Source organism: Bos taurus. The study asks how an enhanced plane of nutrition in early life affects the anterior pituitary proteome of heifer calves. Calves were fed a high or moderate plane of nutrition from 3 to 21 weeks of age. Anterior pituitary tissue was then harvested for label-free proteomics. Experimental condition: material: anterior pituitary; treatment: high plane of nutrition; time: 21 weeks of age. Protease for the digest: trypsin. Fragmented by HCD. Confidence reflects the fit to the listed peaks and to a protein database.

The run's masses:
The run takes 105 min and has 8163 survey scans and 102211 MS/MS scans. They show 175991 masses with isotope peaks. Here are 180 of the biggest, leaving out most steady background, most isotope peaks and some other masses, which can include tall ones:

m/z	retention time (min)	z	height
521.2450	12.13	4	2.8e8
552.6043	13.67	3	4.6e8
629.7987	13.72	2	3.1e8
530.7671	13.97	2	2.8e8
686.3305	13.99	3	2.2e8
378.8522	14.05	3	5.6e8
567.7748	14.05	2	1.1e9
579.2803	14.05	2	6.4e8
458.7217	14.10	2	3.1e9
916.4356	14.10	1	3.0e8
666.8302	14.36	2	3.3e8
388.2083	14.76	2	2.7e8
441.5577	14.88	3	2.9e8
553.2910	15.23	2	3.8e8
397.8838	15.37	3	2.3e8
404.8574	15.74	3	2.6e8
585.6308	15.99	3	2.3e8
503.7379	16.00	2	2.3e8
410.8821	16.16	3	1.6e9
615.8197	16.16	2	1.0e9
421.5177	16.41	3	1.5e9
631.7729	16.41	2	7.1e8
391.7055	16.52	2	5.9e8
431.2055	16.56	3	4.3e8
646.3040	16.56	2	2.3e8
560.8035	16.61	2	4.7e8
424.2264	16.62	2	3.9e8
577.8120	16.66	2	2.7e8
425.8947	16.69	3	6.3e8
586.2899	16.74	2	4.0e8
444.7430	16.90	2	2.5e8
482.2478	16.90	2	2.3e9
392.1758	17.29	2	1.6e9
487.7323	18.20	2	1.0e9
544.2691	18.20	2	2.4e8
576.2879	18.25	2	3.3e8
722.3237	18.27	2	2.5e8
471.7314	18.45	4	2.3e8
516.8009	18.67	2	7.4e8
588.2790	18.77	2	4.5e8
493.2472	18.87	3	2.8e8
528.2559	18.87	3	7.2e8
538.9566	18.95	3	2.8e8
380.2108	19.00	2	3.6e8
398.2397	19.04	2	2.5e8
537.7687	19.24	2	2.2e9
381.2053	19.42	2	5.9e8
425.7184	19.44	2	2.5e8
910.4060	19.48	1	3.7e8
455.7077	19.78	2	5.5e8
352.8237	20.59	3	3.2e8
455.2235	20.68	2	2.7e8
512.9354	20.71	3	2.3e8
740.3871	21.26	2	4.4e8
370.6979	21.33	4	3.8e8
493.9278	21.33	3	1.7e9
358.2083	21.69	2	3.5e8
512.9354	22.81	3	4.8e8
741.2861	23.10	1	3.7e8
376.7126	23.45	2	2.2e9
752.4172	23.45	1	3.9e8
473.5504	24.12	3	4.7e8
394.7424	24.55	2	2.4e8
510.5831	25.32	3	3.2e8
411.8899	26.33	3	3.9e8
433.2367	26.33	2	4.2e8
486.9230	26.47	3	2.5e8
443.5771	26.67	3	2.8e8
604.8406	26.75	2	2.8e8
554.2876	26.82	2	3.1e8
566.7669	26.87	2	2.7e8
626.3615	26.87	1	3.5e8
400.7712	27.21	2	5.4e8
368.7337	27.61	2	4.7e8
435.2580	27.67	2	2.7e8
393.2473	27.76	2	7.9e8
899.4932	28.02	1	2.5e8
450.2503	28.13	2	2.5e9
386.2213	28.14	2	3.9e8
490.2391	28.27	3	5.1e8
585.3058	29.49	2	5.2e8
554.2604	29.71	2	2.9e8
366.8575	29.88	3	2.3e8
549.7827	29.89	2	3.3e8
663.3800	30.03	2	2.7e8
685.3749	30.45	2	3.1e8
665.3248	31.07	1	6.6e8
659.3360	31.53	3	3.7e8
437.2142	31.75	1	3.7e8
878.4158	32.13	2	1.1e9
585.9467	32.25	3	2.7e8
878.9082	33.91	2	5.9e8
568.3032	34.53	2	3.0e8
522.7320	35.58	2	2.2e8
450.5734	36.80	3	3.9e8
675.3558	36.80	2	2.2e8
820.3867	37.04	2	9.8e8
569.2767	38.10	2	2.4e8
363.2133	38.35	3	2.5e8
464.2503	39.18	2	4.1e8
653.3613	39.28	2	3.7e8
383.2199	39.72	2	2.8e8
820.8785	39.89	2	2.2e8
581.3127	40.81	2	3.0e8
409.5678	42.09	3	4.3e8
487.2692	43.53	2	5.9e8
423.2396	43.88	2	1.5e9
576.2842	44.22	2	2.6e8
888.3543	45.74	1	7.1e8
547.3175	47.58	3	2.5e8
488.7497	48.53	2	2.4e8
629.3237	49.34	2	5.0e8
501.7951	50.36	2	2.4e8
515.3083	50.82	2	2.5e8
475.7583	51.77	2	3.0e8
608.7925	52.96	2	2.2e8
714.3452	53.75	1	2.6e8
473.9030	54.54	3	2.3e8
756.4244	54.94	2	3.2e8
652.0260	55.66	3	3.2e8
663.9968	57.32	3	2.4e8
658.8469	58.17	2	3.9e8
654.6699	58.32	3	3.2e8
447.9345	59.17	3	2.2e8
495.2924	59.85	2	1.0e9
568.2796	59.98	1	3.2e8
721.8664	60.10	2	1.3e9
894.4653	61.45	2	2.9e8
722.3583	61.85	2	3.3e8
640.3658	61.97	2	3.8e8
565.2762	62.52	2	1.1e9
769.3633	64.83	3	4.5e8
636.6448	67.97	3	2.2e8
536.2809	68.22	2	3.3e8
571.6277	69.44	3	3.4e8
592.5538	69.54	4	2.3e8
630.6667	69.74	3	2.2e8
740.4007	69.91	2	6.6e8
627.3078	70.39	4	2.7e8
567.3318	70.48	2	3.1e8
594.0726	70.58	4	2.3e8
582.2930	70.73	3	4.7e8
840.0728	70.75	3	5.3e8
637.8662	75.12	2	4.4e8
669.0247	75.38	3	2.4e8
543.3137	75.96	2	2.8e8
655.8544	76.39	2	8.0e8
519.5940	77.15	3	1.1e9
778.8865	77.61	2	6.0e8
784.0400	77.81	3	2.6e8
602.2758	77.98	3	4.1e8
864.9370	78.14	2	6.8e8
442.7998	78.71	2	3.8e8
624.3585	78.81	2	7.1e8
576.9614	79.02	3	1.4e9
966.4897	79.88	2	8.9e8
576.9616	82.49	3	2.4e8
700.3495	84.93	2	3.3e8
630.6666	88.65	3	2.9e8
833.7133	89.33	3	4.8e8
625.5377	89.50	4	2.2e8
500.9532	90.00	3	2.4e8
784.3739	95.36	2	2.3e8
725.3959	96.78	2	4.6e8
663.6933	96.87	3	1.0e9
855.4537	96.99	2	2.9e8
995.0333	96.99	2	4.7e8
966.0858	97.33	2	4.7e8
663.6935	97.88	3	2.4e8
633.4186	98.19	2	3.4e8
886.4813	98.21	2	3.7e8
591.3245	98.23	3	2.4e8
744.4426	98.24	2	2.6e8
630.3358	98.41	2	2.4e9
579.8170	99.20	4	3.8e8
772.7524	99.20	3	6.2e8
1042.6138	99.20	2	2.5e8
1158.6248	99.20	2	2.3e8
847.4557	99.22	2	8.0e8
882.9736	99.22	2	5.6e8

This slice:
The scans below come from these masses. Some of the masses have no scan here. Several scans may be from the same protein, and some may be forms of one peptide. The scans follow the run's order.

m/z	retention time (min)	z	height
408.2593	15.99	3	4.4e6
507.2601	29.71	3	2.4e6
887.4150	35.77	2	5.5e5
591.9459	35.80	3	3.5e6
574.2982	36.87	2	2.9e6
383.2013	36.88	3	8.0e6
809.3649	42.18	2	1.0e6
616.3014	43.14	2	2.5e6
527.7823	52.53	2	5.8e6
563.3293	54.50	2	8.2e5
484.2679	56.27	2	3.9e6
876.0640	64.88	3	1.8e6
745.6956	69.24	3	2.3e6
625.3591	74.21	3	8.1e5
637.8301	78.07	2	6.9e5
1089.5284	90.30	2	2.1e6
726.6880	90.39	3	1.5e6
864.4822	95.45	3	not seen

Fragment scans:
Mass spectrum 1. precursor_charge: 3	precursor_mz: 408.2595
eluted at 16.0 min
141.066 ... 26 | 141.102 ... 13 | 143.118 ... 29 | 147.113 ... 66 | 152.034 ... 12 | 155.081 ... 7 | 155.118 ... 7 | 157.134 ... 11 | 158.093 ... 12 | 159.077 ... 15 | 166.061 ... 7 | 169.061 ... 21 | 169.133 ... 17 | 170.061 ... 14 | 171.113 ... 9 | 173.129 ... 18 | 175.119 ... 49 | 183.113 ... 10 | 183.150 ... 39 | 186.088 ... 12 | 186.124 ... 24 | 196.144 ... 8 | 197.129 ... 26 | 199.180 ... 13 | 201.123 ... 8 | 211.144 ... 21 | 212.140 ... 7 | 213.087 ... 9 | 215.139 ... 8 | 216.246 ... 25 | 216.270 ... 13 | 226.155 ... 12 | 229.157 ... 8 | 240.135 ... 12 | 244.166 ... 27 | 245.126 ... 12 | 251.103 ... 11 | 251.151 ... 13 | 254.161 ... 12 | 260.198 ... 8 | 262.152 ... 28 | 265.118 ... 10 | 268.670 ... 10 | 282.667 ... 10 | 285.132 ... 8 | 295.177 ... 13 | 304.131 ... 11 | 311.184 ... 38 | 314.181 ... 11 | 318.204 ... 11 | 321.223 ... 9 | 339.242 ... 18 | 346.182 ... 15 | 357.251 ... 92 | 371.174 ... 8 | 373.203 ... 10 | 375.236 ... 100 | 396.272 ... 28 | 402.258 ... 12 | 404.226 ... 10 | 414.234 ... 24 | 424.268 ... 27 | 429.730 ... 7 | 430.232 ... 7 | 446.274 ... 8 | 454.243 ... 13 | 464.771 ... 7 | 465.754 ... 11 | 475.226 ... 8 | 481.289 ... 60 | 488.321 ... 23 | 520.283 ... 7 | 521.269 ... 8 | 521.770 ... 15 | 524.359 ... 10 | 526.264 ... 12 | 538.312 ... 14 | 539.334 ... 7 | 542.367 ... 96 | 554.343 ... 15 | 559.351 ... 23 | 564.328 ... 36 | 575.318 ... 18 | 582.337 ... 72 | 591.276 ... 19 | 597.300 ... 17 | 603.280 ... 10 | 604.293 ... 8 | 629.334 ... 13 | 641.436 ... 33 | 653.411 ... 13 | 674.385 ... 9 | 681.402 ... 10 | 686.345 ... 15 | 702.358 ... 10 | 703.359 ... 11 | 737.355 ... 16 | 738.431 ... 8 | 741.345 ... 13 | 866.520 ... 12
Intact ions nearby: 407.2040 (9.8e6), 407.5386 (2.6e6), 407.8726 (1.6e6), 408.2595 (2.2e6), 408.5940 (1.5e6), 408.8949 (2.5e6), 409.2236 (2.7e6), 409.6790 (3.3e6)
Sequences that fit:
#1 RPGIGTVGKPIK, 0.99
Assigned peaks: y1 at 147.11; y2 at 260.20; y3 at 357.25; y5 at 542.37; y6 at 641.44; y6 2+ at 321.22; b2 at 254.16; b3 at 311.18; b4 at 424.27; b5 at 481.29; b6 at 582.34; b7 at 681.40; b8 at 738.43; b9 at 866.52; y3-H2O at 339.24; b6-H2O at 564.33; b6-H2O 2+ at 282.67; a4 at 396.27; a6 at 554.34; a7 at 653.41; parent-H2O 3+ at 402.26

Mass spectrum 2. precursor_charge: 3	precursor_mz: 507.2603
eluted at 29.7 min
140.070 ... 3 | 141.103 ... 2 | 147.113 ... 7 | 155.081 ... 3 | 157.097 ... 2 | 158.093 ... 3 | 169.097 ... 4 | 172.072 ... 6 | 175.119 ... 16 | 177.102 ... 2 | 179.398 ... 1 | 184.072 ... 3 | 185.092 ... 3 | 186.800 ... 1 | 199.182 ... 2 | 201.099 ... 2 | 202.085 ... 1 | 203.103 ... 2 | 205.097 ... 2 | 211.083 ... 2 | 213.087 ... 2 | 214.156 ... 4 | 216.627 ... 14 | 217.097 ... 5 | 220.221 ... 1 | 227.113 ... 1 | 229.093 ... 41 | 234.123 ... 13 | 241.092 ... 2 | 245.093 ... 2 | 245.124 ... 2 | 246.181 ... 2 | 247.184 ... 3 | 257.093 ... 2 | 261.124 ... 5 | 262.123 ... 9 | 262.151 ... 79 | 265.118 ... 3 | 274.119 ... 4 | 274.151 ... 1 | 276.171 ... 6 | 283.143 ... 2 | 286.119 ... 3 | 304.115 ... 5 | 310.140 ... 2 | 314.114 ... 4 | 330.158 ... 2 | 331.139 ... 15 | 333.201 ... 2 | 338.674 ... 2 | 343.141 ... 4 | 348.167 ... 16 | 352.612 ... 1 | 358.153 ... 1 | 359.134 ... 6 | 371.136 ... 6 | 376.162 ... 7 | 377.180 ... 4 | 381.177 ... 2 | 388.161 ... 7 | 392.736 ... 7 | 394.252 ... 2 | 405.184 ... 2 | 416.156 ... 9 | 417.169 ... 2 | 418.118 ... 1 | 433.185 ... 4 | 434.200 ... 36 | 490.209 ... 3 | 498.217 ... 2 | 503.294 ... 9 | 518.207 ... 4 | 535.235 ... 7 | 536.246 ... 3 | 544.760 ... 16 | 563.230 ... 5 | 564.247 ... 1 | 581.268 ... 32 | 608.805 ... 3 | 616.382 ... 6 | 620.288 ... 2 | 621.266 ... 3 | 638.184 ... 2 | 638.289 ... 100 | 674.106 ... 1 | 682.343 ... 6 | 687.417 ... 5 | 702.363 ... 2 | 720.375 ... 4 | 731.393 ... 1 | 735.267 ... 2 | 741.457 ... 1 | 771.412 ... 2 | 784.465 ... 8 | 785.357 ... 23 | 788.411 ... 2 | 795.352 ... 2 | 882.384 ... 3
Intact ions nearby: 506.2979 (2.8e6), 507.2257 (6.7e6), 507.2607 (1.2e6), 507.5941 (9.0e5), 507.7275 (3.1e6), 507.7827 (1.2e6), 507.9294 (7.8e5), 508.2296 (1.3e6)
Sequences that fit:
#1 GVFKPWEERTDR, 0.90
Assigned peaks: y1 at 175.12; y4 2+ at 274.15; y5 2+ at 338.67; y8 2+ at 544.76; y9 2+ at 608.81; y10 2+ at 682.34; b2 at 157.10; y1-NH3 at 158.09; y5-NH3 2+ at 330.16; y8-NH3 2+ at 536.25; a3 at 276.17
Likely co-fragmented peptide: GGNFGFGDSR [z=2] - b3 at 229.09; y2 at 262.15; b4 at 376.16; y3 at 377.18; b5 at 433.19; y4 at 434.20; y5 at 581.27; y6 at 638.29; y7 at 785.36

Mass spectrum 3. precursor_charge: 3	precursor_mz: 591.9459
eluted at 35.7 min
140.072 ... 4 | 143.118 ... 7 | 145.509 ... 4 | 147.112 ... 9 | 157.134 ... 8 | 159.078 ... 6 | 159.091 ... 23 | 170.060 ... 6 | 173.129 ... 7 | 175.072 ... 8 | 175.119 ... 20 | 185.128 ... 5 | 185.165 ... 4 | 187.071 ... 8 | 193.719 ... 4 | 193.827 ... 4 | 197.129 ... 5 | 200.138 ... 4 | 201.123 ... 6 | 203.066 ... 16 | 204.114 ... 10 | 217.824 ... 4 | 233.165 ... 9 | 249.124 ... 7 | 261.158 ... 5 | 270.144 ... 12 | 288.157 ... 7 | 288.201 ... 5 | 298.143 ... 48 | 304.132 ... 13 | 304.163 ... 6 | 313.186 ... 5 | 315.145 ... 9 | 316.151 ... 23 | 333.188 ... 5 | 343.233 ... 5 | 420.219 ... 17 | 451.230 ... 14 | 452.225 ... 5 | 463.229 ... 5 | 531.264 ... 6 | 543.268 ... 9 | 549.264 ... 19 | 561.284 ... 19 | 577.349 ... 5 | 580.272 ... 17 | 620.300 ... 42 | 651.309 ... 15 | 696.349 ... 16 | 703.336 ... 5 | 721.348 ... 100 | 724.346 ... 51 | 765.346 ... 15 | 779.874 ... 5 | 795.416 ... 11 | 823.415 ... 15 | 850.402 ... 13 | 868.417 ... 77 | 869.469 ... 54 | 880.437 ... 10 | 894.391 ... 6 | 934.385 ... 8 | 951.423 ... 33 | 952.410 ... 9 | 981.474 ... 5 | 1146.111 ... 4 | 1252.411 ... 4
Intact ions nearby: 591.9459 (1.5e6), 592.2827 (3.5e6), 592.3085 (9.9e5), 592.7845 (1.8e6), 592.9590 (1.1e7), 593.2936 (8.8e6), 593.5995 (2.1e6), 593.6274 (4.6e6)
Sequences that fit:
#1 RMVSSYVGENAEFER, 0.99
Assigned peaks: y1 at 175.12; y2 at 304.16; y3 at 451.23; y4 at 580.27; y5 at 651.31; y6 at 765.35; y7 at 894.39; y8 at 951.42; b5 at 561.28; b6 at 724.35; b7 at 823.42; b8 at 880.44; y8-NH3 at 934.39; b5-H2O at 543.27; a6 at 696.35; a7 at 795.42
Likely co-fragmented peptide: DSLFTAESGTR [z=2] - b2 at 203.07; b3 at 316.15; y3 at 333.19; y4 at 420.22; y5 at 549.26; y6 at 620.30; y7 at 721.35; y8 at 868.42

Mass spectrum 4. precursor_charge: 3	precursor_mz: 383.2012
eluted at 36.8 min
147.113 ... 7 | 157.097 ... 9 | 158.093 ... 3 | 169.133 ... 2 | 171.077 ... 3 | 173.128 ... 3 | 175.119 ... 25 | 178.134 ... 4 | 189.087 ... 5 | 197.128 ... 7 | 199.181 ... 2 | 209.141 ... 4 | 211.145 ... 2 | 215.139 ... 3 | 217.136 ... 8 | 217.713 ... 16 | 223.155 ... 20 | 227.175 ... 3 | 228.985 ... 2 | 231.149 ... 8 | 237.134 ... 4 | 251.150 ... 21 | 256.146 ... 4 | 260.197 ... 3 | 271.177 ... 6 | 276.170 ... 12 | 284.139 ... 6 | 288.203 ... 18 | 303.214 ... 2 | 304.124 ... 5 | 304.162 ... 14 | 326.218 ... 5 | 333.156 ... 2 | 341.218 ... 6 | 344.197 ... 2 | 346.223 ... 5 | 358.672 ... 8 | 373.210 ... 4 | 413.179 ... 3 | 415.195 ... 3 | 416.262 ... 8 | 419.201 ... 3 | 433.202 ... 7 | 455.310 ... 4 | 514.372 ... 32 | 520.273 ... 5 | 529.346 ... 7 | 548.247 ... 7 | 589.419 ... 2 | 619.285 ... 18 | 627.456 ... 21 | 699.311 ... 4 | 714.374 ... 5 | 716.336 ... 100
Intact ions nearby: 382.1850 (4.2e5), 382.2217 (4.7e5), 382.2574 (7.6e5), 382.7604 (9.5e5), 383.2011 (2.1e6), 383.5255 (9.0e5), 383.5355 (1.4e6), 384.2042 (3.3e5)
Compared with scan 2, the neutral mass is about 372.18 Da lighter. Shared peaks include that scan's b2 and y1. Moved by the same mass, divided by the ion's charge: scan 2's y8 2+ to 358.67 (y5 2+ here).
Sequences that fit:
#1 GVFKPWEER, 0.99
Assigned peaks: y1 at 175.12; y3 at 433.20; y4 at 619.29; y5 at 716.34; y5 2+ at 358.67; b2 at 157.10; b3 at 304.16; y1-NH3 at 158.09; y3-H2O at 415.20; y5-NH3 at 699.31; a3 at 276.17; int PW-CO at 256.15; int PW at 284.14; int PWE at 413.18

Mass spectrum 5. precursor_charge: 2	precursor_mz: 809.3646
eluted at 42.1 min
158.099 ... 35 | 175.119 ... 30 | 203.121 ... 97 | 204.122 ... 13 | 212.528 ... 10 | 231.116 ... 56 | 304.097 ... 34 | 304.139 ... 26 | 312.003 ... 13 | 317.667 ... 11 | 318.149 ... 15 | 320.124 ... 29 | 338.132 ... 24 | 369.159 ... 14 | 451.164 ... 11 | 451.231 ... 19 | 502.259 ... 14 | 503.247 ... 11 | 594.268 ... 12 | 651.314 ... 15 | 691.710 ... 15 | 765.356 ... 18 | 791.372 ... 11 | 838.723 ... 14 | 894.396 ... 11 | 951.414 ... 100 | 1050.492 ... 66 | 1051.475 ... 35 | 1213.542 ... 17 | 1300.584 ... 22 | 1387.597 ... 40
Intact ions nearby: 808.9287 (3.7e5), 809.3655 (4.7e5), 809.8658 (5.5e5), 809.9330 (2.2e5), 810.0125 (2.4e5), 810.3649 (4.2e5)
Against scan 3, this peptide measures about 156.10 Da lighter. The peaks in common include that scan's y1, y3, y5, y6, y7 and y8.
Sequences that fit:
#1 MVSSYVGENAEFER, 0.99
Assigned peaks: y1 at 175.12; y3 at 451.23; y5 at 651.31; y6 at 765.36; y7 at 894.40; y8 at 951.41; y9 at 1050.49; y10 at 1213.54; y11 at 1300.58; y12 at 1387.60; b2 at 231.12; b3 at 318.15; a2 at 203.12

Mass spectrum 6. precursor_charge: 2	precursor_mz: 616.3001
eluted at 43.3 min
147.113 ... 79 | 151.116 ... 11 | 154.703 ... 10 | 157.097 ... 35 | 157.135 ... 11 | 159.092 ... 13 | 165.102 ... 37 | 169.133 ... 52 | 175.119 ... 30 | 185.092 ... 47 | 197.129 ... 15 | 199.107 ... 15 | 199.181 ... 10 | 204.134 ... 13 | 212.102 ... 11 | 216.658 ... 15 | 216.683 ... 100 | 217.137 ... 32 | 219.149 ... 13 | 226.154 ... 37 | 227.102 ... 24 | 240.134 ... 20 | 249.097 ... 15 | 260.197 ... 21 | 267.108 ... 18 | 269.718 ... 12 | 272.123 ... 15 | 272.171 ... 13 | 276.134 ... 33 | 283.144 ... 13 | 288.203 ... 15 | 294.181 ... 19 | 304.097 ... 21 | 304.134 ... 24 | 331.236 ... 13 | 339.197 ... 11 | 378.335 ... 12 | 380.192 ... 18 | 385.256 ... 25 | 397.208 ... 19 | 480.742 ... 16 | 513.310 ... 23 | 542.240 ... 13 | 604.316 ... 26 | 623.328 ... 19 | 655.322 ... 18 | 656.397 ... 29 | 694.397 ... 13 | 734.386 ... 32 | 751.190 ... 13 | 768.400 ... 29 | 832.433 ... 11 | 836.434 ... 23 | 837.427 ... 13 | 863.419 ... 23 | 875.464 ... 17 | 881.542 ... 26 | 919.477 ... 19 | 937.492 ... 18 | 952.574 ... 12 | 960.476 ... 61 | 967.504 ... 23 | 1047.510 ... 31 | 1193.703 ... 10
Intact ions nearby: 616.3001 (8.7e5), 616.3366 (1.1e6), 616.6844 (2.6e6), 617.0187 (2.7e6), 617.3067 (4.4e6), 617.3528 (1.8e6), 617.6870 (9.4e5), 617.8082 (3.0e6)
Sequences that fit:
#1 SPSPEFSDLPR, 0.99
Assigned peaks: y1 at 175.12; y2 at 272.17; y3 at 385.26; y6 at 734.39; y7 at 863.42; y8 at 960.48; y8 2+ at 480.74; y9 at 1047.51; b2 at 185.09; b3 at 272.12; a2 at 157.10
Likely co-fragmented peptide: FQEHIIQAPKPVEAIK [z=3] - y1 at 147.11; y2 at 260.20; b2 at 276.13; y3 at 331.24; b5 at 655.32; y6 at 656.40; b6 at 768.40; y8 at 881.54; y9 at 952.57; b8 at 967.50

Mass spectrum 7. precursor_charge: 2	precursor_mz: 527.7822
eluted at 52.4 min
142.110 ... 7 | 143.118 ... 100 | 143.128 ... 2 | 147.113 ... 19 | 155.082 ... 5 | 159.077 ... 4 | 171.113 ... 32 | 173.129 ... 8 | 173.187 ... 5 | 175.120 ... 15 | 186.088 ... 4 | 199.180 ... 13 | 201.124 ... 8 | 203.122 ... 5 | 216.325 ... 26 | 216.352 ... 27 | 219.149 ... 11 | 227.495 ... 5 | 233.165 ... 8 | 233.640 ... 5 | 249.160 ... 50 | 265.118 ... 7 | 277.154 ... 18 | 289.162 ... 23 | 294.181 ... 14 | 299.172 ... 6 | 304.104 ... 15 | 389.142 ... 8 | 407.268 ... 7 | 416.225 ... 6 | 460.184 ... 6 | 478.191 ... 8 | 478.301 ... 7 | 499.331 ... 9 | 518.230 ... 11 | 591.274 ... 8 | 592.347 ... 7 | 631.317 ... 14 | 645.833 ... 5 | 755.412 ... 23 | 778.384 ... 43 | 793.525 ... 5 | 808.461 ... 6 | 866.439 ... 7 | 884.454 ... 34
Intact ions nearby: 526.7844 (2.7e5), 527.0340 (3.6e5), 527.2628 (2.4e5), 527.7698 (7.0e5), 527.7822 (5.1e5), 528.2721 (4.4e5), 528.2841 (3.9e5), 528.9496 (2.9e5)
Sequences that fit:
#1 AVEYNALFK, 0.99
Assigned peaks: y1 at 147.11; y2 at 294.18; y3 at 407.27; y4 at 478.30; y5 at 592.35; y6 at 755.41; y7 at 884.45; b2 at 171.11; y2-NH3 at 277.15; y7-H2O at 866.44; a2 at 143.12; int NA at 186.09; int NAL at 299.17; int EYNA at 478.19

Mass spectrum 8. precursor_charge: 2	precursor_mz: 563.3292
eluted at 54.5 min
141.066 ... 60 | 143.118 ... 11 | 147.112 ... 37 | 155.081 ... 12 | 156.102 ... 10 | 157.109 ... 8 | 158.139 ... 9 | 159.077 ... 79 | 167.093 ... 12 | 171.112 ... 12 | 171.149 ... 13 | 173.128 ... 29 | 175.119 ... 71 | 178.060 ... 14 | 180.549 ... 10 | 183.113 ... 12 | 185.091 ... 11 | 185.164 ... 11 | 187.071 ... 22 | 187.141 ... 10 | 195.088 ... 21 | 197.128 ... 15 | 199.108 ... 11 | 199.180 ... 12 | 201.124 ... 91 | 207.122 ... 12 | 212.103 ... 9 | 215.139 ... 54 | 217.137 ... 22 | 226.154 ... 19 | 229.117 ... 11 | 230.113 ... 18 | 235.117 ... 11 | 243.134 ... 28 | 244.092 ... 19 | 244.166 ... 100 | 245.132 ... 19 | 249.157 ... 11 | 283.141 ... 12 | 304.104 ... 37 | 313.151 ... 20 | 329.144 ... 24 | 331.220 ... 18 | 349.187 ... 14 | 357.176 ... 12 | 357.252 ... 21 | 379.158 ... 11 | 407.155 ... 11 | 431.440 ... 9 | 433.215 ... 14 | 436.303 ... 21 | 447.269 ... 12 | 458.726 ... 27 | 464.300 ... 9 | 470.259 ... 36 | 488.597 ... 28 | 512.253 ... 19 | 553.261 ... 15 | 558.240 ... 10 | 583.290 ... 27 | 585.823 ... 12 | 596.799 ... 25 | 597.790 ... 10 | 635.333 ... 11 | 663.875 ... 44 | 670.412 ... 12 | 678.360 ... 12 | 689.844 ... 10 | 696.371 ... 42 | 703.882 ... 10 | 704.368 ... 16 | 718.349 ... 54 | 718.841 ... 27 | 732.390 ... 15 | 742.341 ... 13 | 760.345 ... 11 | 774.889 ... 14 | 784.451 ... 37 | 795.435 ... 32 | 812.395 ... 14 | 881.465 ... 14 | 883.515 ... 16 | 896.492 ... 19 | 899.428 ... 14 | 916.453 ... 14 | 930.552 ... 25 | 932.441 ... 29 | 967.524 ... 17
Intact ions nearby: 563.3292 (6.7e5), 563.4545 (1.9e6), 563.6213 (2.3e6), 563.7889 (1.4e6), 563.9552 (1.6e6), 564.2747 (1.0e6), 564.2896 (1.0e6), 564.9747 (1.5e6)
Sequences that fit:
#1 ELVNDVVLPK, 0.99
Assigned peaks: y1 at 147.11; y2 at 244.17; y3 at 357.25; y6 at 670.41; y7 at 784.45; y8 at 883.52; b2 at 243.13; y2-H2O at 226.15; b5-H2O at 553.26; a2 at 215.14

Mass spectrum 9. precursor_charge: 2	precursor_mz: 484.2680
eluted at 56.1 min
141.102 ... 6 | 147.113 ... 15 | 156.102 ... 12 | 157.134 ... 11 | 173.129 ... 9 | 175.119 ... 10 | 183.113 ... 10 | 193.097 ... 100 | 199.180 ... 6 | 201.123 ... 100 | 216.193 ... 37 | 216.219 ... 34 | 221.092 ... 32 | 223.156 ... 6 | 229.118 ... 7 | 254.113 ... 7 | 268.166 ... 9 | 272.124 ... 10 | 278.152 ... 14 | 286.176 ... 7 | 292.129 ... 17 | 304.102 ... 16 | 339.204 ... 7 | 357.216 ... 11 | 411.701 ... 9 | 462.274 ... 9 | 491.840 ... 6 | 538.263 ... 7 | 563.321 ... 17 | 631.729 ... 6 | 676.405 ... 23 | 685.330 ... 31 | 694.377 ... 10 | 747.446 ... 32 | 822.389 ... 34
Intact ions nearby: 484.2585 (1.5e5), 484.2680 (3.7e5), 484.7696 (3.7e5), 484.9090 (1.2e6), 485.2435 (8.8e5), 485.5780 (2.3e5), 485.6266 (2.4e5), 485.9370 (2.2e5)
Sequences that fit:
#1 GYALTAIMK, 0.90
#2 GYALTALMK, 0.05
These differ only by I and L, which have the same mass.
Assigned peaks for the leading candidate: y1 at 147.11; y2 at 278.15; y4 at 462.27; y5 at 563.32; y6 at 676.41; y7 at 747.45; b2 at 221.09; b3 at 292.13; a2 at 193.10; int ALT-H2O at 268.17; int ALT at 286.18; int ALTA at 357.22

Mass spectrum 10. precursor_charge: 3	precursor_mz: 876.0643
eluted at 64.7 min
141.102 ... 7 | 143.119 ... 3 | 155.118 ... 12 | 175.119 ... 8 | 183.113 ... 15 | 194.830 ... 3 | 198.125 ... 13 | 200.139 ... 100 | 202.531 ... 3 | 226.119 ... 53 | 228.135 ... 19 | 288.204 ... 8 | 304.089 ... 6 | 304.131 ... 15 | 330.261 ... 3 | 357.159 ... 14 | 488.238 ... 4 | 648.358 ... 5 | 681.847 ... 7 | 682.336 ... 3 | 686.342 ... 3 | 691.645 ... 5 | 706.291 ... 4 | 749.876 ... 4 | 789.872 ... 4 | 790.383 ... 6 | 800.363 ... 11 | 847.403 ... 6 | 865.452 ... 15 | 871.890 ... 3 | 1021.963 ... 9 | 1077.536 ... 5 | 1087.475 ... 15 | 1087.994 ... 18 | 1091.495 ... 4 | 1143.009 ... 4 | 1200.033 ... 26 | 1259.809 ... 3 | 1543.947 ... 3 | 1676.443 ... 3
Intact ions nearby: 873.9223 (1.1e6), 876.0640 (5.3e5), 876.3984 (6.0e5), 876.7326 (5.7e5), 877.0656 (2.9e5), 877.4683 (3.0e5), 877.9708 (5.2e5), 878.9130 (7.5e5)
Sequences that fit:
#1 NIPQMSFDDTDREPDQTFSLNR, 0.90
Assigned peaks: y1 at 175.12; y7 at 865.45; y9 at 1077.54; y11 2+ at 681.85; y13 2+ at 789.87; y14 2+ at 847.40; y17 2+ at 1021.96; y18 2+ at 1087.48; y20 2+ at 1200.03; y20 3+ at 800.36; b2 at 228.14; y19-NH3 2+ at 1143.01; a2 at 200.14; int PQ-CO at 198.13; int PQ at 226.12; int PQM at 357.16; int PQMSFD at 706.29

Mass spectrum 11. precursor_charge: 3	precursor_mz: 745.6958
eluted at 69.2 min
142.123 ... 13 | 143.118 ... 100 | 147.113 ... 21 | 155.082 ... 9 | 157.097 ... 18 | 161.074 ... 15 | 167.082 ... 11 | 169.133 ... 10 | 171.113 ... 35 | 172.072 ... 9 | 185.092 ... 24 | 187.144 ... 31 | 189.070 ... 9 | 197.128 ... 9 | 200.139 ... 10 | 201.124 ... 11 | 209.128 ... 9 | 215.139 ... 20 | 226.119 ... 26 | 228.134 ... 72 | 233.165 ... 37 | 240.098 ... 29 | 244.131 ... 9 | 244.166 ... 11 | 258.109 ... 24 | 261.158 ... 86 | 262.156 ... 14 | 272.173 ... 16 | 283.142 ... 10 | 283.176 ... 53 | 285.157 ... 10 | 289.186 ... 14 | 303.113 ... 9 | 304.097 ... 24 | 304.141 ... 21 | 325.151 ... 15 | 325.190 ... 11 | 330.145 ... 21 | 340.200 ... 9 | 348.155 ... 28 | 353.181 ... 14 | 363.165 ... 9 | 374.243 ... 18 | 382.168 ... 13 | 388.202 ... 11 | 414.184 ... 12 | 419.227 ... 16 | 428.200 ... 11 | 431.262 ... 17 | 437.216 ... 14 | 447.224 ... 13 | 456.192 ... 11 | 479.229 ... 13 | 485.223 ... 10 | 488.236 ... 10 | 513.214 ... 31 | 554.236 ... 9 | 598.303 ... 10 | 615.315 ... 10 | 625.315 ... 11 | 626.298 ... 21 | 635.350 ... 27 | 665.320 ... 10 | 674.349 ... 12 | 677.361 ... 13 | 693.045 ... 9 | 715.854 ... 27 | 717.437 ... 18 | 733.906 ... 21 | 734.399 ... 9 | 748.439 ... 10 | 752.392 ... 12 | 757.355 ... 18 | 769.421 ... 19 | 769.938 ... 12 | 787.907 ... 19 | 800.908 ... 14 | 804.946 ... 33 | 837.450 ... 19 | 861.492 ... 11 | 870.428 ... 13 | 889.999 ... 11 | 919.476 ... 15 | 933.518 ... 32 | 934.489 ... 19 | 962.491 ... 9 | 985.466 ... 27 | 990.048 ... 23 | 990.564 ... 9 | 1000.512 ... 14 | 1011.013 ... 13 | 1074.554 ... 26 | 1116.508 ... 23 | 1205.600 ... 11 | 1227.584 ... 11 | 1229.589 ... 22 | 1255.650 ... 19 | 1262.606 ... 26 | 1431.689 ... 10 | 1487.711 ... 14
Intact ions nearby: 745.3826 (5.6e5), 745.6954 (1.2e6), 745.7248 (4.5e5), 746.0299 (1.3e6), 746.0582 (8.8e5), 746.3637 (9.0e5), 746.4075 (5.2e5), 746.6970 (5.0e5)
Sequences that fit: unidentified

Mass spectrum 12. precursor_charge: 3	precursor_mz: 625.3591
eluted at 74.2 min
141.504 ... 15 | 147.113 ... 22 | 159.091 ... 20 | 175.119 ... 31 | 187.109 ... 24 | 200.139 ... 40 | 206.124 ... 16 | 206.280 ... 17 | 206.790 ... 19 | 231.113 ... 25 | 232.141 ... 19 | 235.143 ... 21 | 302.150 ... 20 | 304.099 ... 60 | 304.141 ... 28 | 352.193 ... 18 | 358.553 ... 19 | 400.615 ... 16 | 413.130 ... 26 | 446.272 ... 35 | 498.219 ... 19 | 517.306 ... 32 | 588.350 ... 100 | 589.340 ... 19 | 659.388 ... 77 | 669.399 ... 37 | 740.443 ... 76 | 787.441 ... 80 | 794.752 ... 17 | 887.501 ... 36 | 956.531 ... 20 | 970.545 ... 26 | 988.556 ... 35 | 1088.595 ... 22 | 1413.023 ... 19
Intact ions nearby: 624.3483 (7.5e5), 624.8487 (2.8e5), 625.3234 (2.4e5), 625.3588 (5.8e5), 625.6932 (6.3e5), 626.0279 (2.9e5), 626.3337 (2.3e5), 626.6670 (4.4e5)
Sequences that fit:
#1 RQISIAAFTVQAAAGTLR, 0.99
Assigned peaks: y1 at 175.12; y4 at 446.27; y5 at 517.31; y6 at 588.35; y7 at 659.39; y8 at 787.44; b6 at 669.40; b7 at 740.44; b8 at 887.50; b9 at 988.56; b9-H2O at 970.55

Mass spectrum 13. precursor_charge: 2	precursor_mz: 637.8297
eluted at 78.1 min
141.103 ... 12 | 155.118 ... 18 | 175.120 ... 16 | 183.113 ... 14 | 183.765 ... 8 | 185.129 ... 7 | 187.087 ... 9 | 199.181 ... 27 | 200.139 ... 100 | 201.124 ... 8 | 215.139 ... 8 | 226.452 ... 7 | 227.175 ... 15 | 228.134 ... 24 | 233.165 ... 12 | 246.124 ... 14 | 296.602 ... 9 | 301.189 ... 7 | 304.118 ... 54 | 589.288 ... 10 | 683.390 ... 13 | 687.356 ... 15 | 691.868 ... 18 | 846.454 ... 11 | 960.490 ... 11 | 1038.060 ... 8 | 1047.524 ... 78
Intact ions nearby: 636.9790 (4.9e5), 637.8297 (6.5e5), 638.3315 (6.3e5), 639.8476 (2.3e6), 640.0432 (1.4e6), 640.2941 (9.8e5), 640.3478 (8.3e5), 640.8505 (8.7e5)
Sequences that fit:
#1 NISNYFTFIR, 0.95
Assigned peaks: y1 at 175.12; y5 at 683.39; y6 at 846.45; y7 at 960.49; y8 at 1047.52; b2 at 228.13; a2 at 200.14; int IS-H2O at 183.11; int IS at 201.12

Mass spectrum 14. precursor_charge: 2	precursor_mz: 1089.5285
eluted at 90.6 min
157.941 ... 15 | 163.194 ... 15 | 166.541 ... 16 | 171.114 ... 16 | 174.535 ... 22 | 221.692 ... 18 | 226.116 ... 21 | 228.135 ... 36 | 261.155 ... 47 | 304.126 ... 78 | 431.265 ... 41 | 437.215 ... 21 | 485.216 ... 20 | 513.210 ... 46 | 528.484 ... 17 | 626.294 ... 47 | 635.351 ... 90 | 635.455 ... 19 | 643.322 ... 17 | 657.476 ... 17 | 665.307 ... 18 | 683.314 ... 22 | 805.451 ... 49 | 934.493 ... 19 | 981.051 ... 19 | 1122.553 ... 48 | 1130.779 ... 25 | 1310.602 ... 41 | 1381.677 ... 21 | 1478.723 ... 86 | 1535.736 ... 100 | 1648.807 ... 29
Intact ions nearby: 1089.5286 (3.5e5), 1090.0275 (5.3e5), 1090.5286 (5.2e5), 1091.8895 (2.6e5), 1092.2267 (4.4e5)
Sequences that fit:
#1 GIGMGNLGPAGMGMEGIGFGINK, 0.99
Assigned peaks: y2 at 261.16; y4 at 431.27; y6 at 635.35; y8 at 805.45; y9 at 934.49; y11 at 1122.55; y13 at 1310.60; y14 at 1381.68; y15 at 1478.72; y16 at 1535.74; y17 at 1648.81; b2 at 171.11; b3 at 228.14; b7 at 643.32; b6-NH3 at 513.21; b7-NH3 at 626.29; b8-NH3 at 683.31; int GPA at 226.12

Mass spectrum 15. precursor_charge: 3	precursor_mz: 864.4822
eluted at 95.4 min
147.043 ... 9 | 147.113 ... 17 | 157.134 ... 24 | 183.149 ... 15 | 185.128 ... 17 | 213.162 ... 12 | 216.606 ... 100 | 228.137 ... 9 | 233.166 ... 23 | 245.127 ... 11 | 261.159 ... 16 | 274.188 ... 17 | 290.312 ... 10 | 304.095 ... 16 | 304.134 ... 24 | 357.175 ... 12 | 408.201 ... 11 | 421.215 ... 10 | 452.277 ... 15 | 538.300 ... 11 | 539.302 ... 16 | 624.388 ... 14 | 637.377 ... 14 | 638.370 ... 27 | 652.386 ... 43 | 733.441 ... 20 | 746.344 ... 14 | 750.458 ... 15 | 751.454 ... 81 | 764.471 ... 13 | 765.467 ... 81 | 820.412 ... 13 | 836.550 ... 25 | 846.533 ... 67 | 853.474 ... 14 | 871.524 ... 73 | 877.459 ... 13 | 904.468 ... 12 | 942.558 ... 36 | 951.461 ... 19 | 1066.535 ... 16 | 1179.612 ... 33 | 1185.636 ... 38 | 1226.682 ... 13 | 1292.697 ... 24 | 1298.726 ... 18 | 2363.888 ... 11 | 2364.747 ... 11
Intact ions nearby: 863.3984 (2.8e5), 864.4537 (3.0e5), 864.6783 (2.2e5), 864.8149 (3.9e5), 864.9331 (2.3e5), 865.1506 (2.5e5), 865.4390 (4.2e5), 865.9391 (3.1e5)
Sequences that fit:
#1 LREVGYSGFGLLLNEAPVNTSLIK at M+1, 0.90
Assigned peaks: y1 at 147.11; y8 at 871.52; y9 at 942.56; y11 at 1185.64; y12 at 1298.73; b10 at 1066.54; b11 at 1179.61; b12 at 1292.70; b5-NH3 at 538.30; int LNE at 357.18; b5-NH3 isotope at 539.30

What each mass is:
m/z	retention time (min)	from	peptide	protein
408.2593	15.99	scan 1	RPGIGTVGKPIK	AGO1
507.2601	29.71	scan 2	GVFKPWEERTDR	PITHD1
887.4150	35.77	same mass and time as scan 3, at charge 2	RMVSSYVGENAEFER	OXCT1
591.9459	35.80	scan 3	RMVSSYVGENAEFER	OXCT1
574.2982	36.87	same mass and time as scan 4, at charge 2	GVFKPWEER	PITHD1
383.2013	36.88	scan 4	GVFKPWEER	PITHD1
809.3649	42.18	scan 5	MVSSYVGENAEFER	OXCT1
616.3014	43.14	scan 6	SPSPEFSDLPR	FOLH1
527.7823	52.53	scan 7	AVEYNALFK	AP1G1
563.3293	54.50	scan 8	ELVNDVVLPK	NBEAL1
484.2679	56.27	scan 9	GYALTAIMK	AP1G1
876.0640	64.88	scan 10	NIPQMSFDDTDREPDQTFSLNR	PITHD1
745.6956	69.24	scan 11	unassigned	-
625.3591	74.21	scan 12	RQISIAAFTVQAAAGTLR	FOLH1
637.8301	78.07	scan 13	NISNYFTFIR	NBEAL1
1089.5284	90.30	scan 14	GIGMGNLGPAGMGMEGIGFGINK	HNRNPM
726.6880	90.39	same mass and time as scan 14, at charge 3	GIGMGNLGPAGMGMEGIGFGINK	HNRNPM
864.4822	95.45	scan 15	LREVGYSGFGLLLNEAPVNTSLIK at M+1	NBEAL1

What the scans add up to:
- Scans 2, 4 and 10: 3 peptides of PITH domain-containing protein 1 (PITHD1, A5PK88). These scans cover residues 53-64 and 110-131 of its 211 residues.
- Scans 3 and 5: 2 peptides of Succinyl-CoA:3-ketoacid-coenzyme A transferase (OXCT1, Q24JZ7). These scans cover residues 110-124 of its 520 residues.
- Scans 6 and 12: 2 peptides of glutamate carboxypeptidase II (FOLH1, F1MUP1). These scans cover residues 505-515 and 734-751 of its 754 residues.
- Scans 7 and 9: 2 peptides of AP-1 complex subunit gamma (AP1G1, A0AAA9TSD9). These scans cover residues 554-562 and 593-601 of its 852 residues.
- Scans 8, 13 and 15: 3 peptides of Neurobeachin like 1 (NBEAL1, G3N3Y1). These scans cover residues 1209-1232, 2209-2218 and 2395-2404 of its 2722 residues.